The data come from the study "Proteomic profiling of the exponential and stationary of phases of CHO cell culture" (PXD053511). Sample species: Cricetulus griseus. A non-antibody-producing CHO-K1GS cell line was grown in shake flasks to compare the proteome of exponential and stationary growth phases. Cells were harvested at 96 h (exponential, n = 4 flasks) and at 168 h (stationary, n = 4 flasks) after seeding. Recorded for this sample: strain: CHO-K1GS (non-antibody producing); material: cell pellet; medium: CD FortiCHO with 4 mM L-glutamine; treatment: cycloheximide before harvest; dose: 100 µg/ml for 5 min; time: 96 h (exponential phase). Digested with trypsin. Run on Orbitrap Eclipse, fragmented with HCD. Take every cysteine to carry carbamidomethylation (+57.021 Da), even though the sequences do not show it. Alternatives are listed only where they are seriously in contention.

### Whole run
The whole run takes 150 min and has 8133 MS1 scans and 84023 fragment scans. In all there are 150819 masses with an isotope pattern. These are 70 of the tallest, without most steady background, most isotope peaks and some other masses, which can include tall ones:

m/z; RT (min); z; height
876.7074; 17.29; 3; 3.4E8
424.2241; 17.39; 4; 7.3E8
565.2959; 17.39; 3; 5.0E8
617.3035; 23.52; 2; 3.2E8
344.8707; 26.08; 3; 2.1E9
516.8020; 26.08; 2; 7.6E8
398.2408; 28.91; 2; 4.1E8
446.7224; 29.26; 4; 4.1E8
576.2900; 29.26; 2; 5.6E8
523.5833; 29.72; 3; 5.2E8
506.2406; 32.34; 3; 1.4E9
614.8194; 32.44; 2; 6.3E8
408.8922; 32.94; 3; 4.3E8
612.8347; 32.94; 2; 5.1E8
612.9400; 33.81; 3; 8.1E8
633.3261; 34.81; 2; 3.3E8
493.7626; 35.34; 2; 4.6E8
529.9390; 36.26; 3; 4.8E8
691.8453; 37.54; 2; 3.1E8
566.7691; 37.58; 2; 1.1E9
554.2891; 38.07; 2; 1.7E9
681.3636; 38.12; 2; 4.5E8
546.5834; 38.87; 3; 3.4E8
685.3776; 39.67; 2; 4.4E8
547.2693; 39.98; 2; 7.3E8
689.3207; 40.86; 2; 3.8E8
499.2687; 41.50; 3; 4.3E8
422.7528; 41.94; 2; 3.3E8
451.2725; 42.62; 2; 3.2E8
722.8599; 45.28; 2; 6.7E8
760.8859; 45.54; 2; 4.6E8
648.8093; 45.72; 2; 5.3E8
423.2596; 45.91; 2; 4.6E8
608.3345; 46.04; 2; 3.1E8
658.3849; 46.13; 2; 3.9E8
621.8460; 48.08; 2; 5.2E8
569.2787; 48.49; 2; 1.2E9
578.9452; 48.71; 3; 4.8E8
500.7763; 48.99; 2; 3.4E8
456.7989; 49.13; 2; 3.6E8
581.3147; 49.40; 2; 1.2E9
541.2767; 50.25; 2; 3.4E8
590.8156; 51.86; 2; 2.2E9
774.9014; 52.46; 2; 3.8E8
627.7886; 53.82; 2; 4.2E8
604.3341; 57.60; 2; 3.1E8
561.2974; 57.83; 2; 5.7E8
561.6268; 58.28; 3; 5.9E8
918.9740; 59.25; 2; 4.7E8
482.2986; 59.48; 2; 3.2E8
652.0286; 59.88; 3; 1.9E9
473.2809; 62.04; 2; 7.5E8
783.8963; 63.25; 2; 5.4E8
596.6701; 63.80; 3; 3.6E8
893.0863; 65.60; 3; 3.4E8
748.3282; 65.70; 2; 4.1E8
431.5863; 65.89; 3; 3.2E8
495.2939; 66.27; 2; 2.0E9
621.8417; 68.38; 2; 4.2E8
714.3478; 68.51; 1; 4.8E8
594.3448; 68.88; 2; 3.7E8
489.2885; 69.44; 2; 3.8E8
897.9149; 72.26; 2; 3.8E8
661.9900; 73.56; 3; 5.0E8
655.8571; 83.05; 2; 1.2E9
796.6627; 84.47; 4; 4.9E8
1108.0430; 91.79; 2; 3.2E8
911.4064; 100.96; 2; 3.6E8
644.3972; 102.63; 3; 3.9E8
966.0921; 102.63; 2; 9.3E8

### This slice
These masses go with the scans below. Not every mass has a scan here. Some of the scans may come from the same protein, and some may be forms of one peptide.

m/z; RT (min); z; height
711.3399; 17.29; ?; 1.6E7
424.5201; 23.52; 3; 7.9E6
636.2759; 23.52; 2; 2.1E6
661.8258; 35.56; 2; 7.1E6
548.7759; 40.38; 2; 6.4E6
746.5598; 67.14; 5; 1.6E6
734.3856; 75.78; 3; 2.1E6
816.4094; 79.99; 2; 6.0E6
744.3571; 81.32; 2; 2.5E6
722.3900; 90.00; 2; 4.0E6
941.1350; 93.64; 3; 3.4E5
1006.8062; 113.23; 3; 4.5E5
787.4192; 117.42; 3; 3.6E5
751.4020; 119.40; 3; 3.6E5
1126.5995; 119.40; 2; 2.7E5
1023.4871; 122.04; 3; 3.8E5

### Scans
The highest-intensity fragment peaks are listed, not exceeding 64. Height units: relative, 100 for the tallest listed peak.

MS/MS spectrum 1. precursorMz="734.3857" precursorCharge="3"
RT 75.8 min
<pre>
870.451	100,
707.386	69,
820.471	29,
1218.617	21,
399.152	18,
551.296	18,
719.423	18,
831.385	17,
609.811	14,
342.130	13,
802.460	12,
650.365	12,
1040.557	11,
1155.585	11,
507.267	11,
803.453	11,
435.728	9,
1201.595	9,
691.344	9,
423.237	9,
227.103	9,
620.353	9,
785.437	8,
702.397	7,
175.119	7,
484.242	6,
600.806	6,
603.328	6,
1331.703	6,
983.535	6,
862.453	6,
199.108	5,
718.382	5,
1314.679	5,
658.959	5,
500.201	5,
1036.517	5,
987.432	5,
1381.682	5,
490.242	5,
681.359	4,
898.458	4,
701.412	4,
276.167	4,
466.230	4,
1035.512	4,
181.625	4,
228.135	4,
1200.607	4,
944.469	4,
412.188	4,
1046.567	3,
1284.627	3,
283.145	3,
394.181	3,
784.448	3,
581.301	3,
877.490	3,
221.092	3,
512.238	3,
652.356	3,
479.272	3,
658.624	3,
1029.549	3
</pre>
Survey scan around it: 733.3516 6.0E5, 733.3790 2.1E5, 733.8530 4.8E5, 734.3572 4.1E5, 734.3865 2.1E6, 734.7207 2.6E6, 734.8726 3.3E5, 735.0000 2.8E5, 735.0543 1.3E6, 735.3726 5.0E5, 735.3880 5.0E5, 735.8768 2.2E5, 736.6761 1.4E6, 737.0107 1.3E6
Fragment matches: y1 at 175.119; y2 at 276.167; y3 at 423.237; y4 at 551.296; y5 at 650.365; y6 at 707.386; y7 at 870.451; y7++ at 435.728; y8 at 983.535; y9 at 1040.557; y10 at 1155.585; y11 at 1284.627; y12 at 1381.682; y12++ at 691.344; b4 at 394.181; b5 at 507.267; b6 at 620.353; b7 at 719.423; b8 at 820.471; b10 at 1046.567; b11++ at 581.301; b12 at 1218.617; b12++ at 609.811; b13 at 1331.703; b5-NH3 at 490.242; b6-NH3 at 603.328; b7-H2O at 701.412; b7-NH3 at 702.397; b8-H2O at 802.460; b10-NH3 at 1029.549; b12-H2O at 1200.607; b12-NH3 at 1201.595; b12-H2O++ at 600.806; b13-NH3 at 1314.679; a5 at 479.272; int TP at 199.108; int YG at 221.092; int PE at 227.103; int VQ at 228.135; int PED at 342.130; int PEDG at 399.152; int PEDGI at 512.238
Best candidate: QGAHIIVTPEDGIYGVQFTR (high)

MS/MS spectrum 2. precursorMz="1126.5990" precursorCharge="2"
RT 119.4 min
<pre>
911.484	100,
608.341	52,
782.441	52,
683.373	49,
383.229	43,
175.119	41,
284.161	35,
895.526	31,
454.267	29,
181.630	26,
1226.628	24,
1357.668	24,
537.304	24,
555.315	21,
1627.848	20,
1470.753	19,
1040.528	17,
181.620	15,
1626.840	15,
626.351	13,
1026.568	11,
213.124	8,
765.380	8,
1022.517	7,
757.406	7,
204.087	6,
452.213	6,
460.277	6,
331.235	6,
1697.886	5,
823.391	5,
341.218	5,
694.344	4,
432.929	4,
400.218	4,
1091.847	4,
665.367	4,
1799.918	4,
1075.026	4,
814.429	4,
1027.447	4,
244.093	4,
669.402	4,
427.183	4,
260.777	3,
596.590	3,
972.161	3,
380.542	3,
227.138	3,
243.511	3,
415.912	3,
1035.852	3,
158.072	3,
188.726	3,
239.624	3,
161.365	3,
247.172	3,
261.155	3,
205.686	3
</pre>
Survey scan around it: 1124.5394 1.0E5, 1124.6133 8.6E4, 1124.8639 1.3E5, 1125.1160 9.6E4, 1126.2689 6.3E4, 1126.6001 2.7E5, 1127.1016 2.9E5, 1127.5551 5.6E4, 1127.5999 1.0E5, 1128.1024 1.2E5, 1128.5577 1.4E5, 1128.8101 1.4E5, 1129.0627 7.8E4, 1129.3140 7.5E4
Fragment matches: y3 at 331.235; y4 at 460.277; y7 at 757.406; y8 at 814.429; y9 at 911.484; y10 at 1040.528; y12 at 1226.628; y13 at 1357.668; y14 at 1470.753; y16 at 1626.840; y17 at 1697.886; b2 at 213.124; b3 at 284.161; b4 at 383.229; b5 at 454.267; b6 at 555.315; b7 at 626.351; b8 at 683.373; b9 at 782.441; b10 at 895.526; b11 at 1026.568; y10-H2O at 1022.517; b6-H2O at 537.304; b7-H2O at 608.341; b8-H2O at 665.367; int VAVA at 341.218; int PAEE at 427.183; int PGPAE at 452.213; y16 isotope at 1627.848
Best candidate: (ac)-AVAVATAGVLMVSEPGPAEELAK (high)

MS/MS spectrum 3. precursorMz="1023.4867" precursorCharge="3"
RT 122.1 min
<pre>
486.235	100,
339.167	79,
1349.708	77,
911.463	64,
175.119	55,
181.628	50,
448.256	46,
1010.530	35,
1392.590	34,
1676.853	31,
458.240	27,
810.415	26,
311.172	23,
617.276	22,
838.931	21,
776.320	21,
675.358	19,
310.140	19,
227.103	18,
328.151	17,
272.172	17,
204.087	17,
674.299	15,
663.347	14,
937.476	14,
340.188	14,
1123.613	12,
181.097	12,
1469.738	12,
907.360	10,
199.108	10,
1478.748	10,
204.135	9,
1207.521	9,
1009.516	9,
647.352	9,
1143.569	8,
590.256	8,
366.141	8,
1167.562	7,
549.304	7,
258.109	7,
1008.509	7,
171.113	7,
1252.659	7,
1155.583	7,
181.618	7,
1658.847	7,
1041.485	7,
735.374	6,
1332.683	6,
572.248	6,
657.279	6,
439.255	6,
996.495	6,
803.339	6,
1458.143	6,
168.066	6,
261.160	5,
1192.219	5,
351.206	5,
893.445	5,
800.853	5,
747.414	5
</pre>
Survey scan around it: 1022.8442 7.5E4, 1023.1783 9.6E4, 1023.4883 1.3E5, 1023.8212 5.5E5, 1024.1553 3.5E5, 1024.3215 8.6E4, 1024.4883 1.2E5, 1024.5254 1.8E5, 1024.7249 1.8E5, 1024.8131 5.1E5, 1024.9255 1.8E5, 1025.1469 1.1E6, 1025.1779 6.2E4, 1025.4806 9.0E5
Fragment matches: y2 at 204.135; y3 at 351.206; y4 at 448.256; y5 at 549.304; y6 at 663.347; y7 at 810.415; y8 at 911.463; y9 at 1010.530; y10 at 1123.613; y11 at 1252.659; y12 at 1349.708; y12++ at 675.358; y13 at 1478.748; y15 at 1676.853; y15++ at 838.931; b3 at 339.167; b4 at 486.235; b5 at 617.276; b6 at 674.299; b7 at 803.339; b12 at 1392.590; y8-H2O at 893.445; y12-NH3 at 1332.683; y15-H2O at 1658.847; y18-NH3++ at 996.495; a3 at 311.172; a4 at 458.240; int PT-CO at 171.113; int PT-H2O at 181.097; int PT at 199.108; int EP at 227.103; int EQ at 258.109; int LF at 261.160; int PTE-H2O at 310.140; int PTE at 328.151; int PEL at 340.188; int PELV at 439.255
Best candidate: (pyro)-QNLFMGEEQFNAPTEPELVTFNTPFGK (high)

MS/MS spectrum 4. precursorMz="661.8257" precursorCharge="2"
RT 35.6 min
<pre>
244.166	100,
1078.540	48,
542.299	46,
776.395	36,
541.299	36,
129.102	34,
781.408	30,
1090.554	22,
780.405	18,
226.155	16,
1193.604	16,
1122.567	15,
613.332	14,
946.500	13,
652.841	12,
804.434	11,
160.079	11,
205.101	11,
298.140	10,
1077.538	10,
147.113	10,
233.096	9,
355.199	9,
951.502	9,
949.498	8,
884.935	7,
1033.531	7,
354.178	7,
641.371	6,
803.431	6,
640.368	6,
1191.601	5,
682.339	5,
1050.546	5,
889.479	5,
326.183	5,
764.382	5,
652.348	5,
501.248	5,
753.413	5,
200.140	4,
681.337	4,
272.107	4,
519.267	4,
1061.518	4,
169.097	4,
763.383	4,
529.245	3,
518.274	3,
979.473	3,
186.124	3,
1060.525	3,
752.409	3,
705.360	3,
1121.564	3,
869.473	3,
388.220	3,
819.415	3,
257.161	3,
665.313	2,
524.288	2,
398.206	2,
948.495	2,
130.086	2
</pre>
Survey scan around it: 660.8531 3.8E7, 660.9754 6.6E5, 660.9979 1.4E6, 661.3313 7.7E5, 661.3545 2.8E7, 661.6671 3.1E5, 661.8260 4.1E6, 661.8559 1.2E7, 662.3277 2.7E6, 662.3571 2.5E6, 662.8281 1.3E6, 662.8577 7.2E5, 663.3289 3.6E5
Fragment matches: y1 at 147.113; y2 at 244.166; y5 at 542.299; y6 at 613.332; y7 at 776.395; y8 at 889.479; y9 at 946.500; y10 at 1033.531; y11 at 1090.554; y12 at 1191.601; b2 at 233.096; y1-H2O at 129.102; y1-NH3 at 130.086; y2-H2O at 226.155; y5-H2O at 524.288; b3-H2O at 272.107; b6-H2O at 529.245; a2 at 205.101; int AP at 169.097
Best candidate: MTGSGIYAPNSPK (high)

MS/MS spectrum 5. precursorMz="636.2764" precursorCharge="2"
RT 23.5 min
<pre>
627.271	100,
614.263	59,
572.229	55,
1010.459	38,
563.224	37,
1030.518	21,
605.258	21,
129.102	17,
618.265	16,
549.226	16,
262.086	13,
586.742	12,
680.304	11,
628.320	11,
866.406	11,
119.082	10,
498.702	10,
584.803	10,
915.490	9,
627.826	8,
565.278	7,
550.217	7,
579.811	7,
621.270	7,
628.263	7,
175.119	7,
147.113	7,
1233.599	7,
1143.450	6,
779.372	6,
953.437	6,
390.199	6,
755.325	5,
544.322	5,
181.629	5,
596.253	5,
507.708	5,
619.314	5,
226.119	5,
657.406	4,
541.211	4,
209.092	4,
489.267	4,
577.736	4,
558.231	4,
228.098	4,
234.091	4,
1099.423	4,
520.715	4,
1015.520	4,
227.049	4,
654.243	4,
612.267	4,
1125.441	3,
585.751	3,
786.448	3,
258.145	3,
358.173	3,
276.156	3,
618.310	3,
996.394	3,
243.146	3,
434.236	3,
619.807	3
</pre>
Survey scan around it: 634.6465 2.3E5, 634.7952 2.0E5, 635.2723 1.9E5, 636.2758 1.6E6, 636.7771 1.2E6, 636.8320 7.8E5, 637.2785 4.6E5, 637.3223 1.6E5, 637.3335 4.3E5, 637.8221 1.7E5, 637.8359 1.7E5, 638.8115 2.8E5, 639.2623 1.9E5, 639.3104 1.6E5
Fragment matches: y1 at 175.119; y4 at 434.236; y5 at 565.278; y6 at 680.304; y7 at 779.372; y8 at 866.406; y9 at 953.437; y10 at 1010.459; y11++ at 585.751; b2 at 262.086; a2 at 234.091; prec-H2O++ at 627.271
Best candidate: TCGSSVDMASTR (high)

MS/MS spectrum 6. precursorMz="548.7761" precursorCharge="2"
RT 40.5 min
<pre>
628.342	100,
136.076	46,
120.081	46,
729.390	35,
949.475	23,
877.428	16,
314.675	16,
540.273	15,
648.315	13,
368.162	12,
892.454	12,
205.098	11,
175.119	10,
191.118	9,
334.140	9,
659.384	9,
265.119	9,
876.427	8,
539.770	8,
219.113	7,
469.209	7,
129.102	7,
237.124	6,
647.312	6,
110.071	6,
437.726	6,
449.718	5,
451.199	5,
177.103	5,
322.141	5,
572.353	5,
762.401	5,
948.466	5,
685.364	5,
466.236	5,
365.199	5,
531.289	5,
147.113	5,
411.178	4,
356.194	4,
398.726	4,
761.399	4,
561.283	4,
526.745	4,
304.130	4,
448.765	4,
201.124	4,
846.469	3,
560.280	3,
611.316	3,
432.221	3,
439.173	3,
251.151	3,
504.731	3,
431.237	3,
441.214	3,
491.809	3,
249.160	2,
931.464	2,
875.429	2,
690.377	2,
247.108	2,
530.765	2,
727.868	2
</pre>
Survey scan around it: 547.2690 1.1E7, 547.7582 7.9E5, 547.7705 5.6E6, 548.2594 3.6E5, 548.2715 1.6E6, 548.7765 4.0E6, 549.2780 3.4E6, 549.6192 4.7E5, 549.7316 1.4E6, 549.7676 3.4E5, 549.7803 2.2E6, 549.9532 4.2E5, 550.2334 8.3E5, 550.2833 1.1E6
Fragment matches: y1 at 175.119; y3 at 432.221; y4 at 531.289; y5 at 628.342; y5++ at 314.675; y6 at 729.390; y6++ at 365.199; y7 at 892.454; y8 at 949.475; b2 at 205.098; b3 at 368.162; b4 at 469.209; y5-NH3 at 611.316; y6-H2O++ at 356.194; y7-NH3 at 875.429; y7-H2O++ at 437.726; y8-H2O at 931.464; y8-H2O++ at 466.236; b4-H2O at 451.199; a2 at 177.103; a4 at 441.214; prec-H2O++ at 539.770; int YT-CO at 237.124; int YT-H2O at 247.108; int YT at 265.119; int GYT-H2O at 304.130; int GYT at 322.141; imm. F at 120.081; imm. Y at 136.076
Best candidate: FGYTPVQER (high)
Apparently also in the isolation window: FADLSEAANR (2+), giving b2 at 219.113; b3 at 334.140; y4 at 431.237; y5 at 560.280; y6 at 647.312

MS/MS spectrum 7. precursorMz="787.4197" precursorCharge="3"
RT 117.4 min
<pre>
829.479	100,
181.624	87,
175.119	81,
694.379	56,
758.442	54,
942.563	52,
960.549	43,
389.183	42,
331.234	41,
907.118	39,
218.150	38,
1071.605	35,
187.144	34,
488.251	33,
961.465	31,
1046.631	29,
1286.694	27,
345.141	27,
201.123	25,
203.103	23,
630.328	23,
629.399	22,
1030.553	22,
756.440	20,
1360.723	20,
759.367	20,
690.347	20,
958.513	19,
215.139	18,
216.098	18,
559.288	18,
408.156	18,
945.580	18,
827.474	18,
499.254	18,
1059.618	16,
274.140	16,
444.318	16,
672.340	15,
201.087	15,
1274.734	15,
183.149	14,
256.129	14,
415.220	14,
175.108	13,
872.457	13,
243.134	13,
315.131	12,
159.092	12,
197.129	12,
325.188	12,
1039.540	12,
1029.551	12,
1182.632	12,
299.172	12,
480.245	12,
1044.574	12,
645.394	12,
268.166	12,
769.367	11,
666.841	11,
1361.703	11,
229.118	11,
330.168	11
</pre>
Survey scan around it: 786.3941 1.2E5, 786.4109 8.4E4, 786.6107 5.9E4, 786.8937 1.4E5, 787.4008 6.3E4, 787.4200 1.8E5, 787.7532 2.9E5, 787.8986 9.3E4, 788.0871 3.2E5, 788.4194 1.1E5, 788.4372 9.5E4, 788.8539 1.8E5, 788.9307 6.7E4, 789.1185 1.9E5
Fragment matches: y2 at 218.150; y3 at 331.234; y4 at 444.318; y6 at 629.399; y7 at 758.442; y8 at 829.479; y9 at 942.563; y10 at 1071.605; y12 at 1286.694; b2 at 203.103; b6 at 690.347; b9 at 961.465; y2-NH3 at 201.123; y11-NH3 at 1182.632; b6-H2O at 672.340; a2 at 175.108; int QVA at 299.172; int AEN at 315.131; int SQE at 345.141; int PYQ at 389.183; int PYQV at 488.251; int PYQVA at 559.288; int PYQVAA at 630.328
Best candidate: TTPYQVAAEISQELAENAIIAK (high)
Apparently also in the isolation window: TIDWVSFVEIIPR (2+), giving y1 at 175.119; b2 at 215.139; b3 at 330.168; y8 at 960.549; y9 at 1059.618; y11 at 1360.723

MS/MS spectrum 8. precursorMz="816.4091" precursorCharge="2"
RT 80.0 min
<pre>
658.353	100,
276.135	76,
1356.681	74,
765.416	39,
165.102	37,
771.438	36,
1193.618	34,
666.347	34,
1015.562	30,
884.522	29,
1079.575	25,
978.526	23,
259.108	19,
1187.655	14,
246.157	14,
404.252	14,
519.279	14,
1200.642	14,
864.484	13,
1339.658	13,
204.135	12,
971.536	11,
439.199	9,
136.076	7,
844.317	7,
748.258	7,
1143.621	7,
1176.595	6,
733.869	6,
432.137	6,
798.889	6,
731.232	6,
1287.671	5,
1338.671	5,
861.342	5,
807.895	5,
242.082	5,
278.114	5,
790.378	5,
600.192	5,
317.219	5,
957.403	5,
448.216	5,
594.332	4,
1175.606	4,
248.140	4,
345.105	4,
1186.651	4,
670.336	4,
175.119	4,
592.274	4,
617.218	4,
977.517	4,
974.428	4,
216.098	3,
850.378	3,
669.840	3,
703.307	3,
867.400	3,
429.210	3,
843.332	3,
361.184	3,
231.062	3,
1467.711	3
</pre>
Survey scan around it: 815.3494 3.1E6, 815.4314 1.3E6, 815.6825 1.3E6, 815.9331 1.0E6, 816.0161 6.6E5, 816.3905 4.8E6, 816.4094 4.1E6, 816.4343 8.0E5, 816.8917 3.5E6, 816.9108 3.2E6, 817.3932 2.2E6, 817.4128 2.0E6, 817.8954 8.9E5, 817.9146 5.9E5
Fragment matches: y2 at 204.135; y3 at 317.219; y4 at 404.252; y5 at 519.279; y6 at 666.347; y7 at 765.416; y8 at 864.484; y9 at 978.526; y10 at 1079.575; y11 at 1193.618; y12 at 1356.681; b2 at 276.135; b3 at 439.199; b7 at 867.400; y11-H2O at 1175.606; y11-NH3 at 1176.595; y12-H2O at 1338.671; y12-NH3 at 1339.658; y12-H2O++ at 669.840; y12-NH3++ at 670.336; y13-H2O++ at 733.869; b2-NH3 at 259.108; b7-NH3 at 850.378; a2 at 248.140; prec-NH3++ at 807.895; int NT at 216.098; int YN at 278.114; int NTNV at 429.210; imm. Y at 136.076
Best candidate: FQYNTNVVFDSLGK (high)
Apparently also in the isolation window: DDNSGQMLLPLSDAR (2+), giving y1 at 175.119; b2 at 231.062; y2 at 246.157; b3 at 345.105; y3 at 361.184; b4 at 432.137; y4 at 448.216; b6 at 617.218; y6 at 658.353; b7 at 748.258; y7 at 771.438; b8 at 861.342; y8 at 884.522; b9 at 974.428; y9 at 1015.562; y10 at 1143.621; y11 at 1200.642; y12 at 1287.671

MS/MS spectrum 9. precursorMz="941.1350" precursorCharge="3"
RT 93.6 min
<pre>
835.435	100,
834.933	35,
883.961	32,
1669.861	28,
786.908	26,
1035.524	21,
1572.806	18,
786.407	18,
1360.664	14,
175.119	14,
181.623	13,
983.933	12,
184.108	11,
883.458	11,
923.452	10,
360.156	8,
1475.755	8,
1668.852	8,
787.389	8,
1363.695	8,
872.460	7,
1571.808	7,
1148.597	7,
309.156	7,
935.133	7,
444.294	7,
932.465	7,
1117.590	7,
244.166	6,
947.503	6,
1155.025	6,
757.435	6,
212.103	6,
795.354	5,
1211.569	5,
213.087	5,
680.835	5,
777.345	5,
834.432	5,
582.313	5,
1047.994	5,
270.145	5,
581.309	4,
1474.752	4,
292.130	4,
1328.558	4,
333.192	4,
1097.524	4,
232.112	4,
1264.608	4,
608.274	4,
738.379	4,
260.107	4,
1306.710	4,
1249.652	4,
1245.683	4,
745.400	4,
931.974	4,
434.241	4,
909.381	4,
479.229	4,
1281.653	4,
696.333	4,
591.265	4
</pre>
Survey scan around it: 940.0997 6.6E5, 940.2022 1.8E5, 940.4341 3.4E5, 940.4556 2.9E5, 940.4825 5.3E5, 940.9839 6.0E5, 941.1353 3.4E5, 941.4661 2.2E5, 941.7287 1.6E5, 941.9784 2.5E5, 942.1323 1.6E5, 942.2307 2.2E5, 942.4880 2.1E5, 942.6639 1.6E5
Fragment matches: y1 at 175.119; y7 at 757.435; y8 at 872.460; y9 at 1035.524; y10 at 1148.597; y11 at 1249.652; y12 at 1363.695; prec-NH3+++ at 935.133
Best candidate: MTGLQQQPLCNSVNTIYDNAVQGLR isolated at M+1 (fairly high)

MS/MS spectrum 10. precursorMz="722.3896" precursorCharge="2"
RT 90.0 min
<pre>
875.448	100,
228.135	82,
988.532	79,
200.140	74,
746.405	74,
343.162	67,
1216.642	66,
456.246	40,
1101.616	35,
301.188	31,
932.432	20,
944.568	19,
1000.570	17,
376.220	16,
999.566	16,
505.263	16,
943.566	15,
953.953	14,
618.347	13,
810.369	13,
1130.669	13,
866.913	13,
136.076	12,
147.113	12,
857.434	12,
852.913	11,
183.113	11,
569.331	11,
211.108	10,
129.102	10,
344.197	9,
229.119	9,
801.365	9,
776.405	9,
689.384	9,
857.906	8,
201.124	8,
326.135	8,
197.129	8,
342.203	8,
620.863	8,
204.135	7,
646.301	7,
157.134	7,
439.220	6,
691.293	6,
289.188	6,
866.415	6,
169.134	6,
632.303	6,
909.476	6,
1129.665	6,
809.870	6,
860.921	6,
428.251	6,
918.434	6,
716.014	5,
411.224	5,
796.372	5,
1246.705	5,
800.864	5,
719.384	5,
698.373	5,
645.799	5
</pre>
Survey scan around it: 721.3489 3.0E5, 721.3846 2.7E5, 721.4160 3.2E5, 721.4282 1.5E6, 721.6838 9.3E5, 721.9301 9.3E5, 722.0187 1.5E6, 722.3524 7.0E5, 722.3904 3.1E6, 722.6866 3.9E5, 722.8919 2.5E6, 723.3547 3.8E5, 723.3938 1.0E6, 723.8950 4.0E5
Fragment matches: y1 at 147.113; y3 at 289.188; y4 at 376.220; y5 at 505.263; y6 at 618.347; y7 at 689.384; y8 at 746.405; y9 at 875.448; y10 at 988.532; y11 at 1101.616; y12 at 1216.642; b2 at 228.135; b3 at 343.162; b4 at 456.246; b5 at 569.331; b6 at 698.373; y1-H2O at 129.102; y2-NH3 at 201.124; y9-H2O at 857.434; b2-NH3 at 211.108; b3-NH3 at 326.135; b4-NH3 at 439.220; a2 at 200.140; a4 at 428.251; int LD at 229.119; int LDL at 342.203
Best candidate: NLDLLEGAIESAAK (high)

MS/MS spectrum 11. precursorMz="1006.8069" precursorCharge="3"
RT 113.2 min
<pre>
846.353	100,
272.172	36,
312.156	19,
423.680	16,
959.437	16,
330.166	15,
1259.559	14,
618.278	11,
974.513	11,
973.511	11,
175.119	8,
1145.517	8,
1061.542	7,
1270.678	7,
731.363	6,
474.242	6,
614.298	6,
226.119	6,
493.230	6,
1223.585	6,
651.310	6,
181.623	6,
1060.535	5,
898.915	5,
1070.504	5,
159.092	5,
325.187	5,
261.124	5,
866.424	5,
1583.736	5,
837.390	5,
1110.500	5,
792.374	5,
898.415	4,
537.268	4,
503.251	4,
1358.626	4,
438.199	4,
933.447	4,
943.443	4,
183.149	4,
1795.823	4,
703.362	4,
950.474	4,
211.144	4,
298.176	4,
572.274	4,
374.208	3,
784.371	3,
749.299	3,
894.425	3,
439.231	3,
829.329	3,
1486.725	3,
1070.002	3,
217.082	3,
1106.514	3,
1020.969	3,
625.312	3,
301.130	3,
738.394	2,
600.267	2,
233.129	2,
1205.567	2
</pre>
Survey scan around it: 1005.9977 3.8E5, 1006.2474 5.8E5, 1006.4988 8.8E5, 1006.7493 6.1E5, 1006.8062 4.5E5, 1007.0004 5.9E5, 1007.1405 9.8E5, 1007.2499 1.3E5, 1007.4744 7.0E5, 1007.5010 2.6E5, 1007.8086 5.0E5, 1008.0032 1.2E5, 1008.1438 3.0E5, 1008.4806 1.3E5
Fragment matches: y1 at 175.119; y4 at 474.242; y6 at 749.299; y7 at 846.353; y7++ at 423.680; y8 at 959.437; y9 at 1145.517; y10 at 1259.559; y11 at 1358.626; y13 at 1583.736; y13++ at 792.374; y15 at 1795.823; y15++ at 898.415; b2 at 217.082; b3 at 330.166; b4 at 493.230; b7 at 866.424; b9 at 1110.500; b10 at 1223.585; y7-NH3 at 829.329; b3-H2O at 312.156; b5-H2O at 572.274; b10-H2O at 1205.567; int IP-CO at 183.149; int IP at 211.144; int PQ at 226.119; int YP-CO at 233.129; int YP at 261.124; int NW at 301.130; int PQV at 325.187; int IYP at 374.208; int PDPQ at 438.199; int PQVN at 439.231; int PYLE at 503.251; int IYPY at 537.268; int PYLED at 618.278; int PQVNW at 625.312; int PDPQVN at 651.310; int PYLEDI at 731.363; int PQVNWI at 738.394; imm. W at 159.092; y15++ isotope at 898.915
Best candidate: DTIYPYLEDIPDPQVNWIPCDNANR (high)

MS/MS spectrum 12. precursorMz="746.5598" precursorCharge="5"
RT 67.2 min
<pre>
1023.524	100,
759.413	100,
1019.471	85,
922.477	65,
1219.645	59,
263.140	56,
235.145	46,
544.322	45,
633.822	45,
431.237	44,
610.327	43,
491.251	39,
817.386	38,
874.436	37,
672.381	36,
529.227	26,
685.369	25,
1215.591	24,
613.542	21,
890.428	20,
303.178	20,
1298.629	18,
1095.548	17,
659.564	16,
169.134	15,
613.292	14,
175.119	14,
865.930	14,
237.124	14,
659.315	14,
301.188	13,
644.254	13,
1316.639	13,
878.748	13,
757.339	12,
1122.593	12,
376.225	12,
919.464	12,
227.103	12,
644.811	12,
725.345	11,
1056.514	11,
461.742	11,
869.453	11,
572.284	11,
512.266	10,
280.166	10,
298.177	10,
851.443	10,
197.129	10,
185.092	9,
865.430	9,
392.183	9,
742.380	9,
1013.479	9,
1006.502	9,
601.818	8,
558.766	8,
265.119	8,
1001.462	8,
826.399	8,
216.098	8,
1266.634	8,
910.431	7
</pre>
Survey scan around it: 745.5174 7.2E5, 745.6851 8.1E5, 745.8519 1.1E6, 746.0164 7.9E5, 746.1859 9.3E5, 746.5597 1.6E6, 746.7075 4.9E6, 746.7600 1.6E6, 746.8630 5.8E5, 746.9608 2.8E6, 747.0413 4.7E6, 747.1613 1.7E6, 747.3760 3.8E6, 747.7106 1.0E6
Fragment matches: y23+++ at 817.386; y25+++ at 878.748; b5 at 572.284; b6 at 685.369; b8 at 869.453; b10 at 1095.548; b8-H2O at 851.443
Best candidate: SFSHLLPSPEPSPEGSYVGQHSQGLGGHYADSYLK (low)
Apparently also in the isolation window: VYLDPSSQEPVTYSQLQQR (3+), giving y1 at 175.119; b2 at 263.140; y2 at 303.178; b3 at 376.225; y3 at 431.237; b4 at 491.251; y4 at 544.322; y5 at 672.381; y6 at 759.413; b8 at 890.428; y7 at 922.477; b9 at 1019.471; y8 at 1023.524; y9 at 1122.593; b11 at 1215.591; y10 at 1219.645; b12 at 1316.639

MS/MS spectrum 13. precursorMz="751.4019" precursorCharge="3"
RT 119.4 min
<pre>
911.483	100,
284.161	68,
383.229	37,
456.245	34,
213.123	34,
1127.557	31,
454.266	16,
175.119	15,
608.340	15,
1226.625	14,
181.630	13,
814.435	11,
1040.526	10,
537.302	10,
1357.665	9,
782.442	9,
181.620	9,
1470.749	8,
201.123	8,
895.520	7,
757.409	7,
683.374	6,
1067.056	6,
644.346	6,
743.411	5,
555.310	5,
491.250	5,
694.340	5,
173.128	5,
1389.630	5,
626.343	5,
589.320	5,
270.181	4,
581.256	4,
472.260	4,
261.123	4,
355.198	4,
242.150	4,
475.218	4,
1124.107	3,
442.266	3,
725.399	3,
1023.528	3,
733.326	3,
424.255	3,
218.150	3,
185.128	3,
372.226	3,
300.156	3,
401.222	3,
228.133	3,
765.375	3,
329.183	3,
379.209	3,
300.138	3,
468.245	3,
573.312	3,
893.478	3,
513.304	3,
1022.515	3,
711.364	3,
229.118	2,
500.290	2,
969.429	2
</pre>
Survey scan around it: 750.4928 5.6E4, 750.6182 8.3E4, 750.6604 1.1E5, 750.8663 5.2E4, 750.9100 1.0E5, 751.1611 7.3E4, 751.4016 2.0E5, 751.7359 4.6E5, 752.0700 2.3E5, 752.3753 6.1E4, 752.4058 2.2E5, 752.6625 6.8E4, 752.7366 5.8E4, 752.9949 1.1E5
Same neutral mass as scan 2, in a different charge state and at about the same time. Recurring here: that scan's b10, y7, y8, y9, y10, y12, y13 and y14.
Fragment matches: y2 at 218.150; y5 at 589.320; y7 at 757.409; y7++ at 379.209; y8 at 814.435; y9 at 911.483; y9++ at 456.245; y10 at 1040.526; y11 at 1127.557; y12 at 1226.625; y13 at 1357.665; y14 at 1470.749; b2 at 213.123; b3 at 284.161; b4 at 383.229; b5 at 454.266; b6 at 555.310; b8 at 683.374; b9 at 782.442; b10 at 895.520; y2-NH3 at 201.123; y4-H2O at 442.266; y9-H2O at 893.478; y10-H2O at 1022.515; b6-H2O at 537.302; b7-H2O at 608.340; a2 at 185.128; int AGV at 228.133; int AVA at 242.150; int VAV at 270.181; int TAGV at 329.183; int GVLM at 401.222; int PGPAEE at 581.256
Best candidate: (ac)-AVAVATAGVLMVSEPGPAEELAK (high)

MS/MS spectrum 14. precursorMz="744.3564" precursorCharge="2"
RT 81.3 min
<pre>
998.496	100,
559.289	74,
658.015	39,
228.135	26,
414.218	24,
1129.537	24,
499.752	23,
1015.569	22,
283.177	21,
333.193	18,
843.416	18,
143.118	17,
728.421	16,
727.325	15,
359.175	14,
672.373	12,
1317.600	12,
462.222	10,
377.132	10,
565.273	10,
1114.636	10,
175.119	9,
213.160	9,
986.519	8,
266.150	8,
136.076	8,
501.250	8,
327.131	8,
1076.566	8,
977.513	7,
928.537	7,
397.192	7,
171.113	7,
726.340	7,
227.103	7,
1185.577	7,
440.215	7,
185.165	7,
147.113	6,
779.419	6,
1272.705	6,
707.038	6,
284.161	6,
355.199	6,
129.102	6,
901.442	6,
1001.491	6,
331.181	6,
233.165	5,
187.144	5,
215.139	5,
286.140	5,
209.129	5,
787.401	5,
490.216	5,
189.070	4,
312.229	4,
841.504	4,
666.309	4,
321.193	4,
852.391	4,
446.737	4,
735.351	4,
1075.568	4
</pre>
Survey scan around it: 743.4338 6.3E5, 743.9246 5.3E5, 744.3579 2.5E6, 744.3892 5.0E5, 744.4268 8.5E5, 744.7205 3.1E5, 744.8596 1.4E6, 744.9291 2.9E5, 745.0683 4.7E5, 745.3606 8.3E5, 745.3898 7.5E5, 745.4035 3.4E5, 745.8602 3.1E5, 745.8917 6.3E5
Fragment matches: y1 at 147.113; y2 at 333.193; y4 at 559.289; y5 at 672.373; y6 at 787.401; y7 at 901.442; y8 at 998.496; y8++ at 499.752; y9 at 1129.537; y9++ at 565.273; y11 at 1317.600; b2 at 171.113; b3 at 228.135; b4 at 359.175; b5 at 490.216; y1-H2O at 129.102; a2 at 143.118; a4 at 331.181; a5 at 462.222; prec-H2O++ at 735.351; int GM at 189.070; int PE at 227.103; int PND at 327.131; int PNDI at 440.215; int PNDIPE at 666.309
Best candidate: GIGMMPNDIPEWK (high)

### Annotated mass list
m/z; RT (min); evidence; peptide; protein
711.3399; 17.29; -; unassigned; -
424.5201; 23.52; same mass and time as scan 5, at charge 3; TCGSSVDMASTR; Vnn1
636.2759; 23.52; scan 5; TCGSSVDMASTR; Vnn1
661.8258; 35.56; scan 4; MTGSGIYAPNSPK; Vnn1
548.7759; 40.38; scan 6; FGYTPVQER; Vnn1
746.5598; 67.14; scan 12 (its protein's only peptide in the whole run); SFSHLLPSPEPSPEGSYVGQHSQGLGGHYADSYLK (uncertain); Raver1, if the peptide is right (rests on one peptide)
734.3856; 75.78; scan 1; QGAHIIVTPEDGIYGVQFTR; Vnn1
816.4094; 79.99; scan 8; FQYNTNVVFDSLGK; Vnn1
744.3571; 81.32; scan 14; GIGMMPNDIPEWK; ATP-dependent RNA helicase DHX8 (A0A8C2MST9)
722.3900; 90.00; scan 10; NLDLLEGAIESAAK; Vnn1
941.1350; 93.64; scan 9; MTGLQQQPLCNSVNTIYDNAVQGLR isolated at M+1; Lrrc59
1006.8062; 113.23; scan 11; DTIYPYLEDIPDPQVNWIPCDNANR; Vnn1
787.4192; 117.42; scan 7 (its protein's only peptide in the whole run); TTPYQVAAEISQELAENAIIAK; Tars3 (rests on one peptide)
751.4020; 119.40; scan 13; (ac)-AVAVATAGVLMVSEPGPAEELAK; ATP-dependent RNA helicase DHX8 (A0A8C2MST9)
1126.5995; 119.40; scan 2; (ac)-AVAVATAGVLMVSEPGPAEELAK; ATP-dependent RNA helicase DHX8 (A0A8C2MST9)
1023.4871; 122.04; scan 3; (pyro)-QNLFMGEEQFNAPTEPELVTFNTPFGK; Vnn1

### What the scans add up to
- Scans 1, 3, 4, 5, 6, 8, 10 and 11: 8 peptides of Pantetheinase (Vnn1, G3I740). These scans cover residues 57-124, 159-172, 180-206, 275-287 and 410-421 of its 512 residues.
- Scans 2, 13 and 14: 2 peptides of ATP-dependent RNA helicase DHX8 (A0A8C2MST9). These scans cover residues 2-24 and 539-551 of its 1232 residues.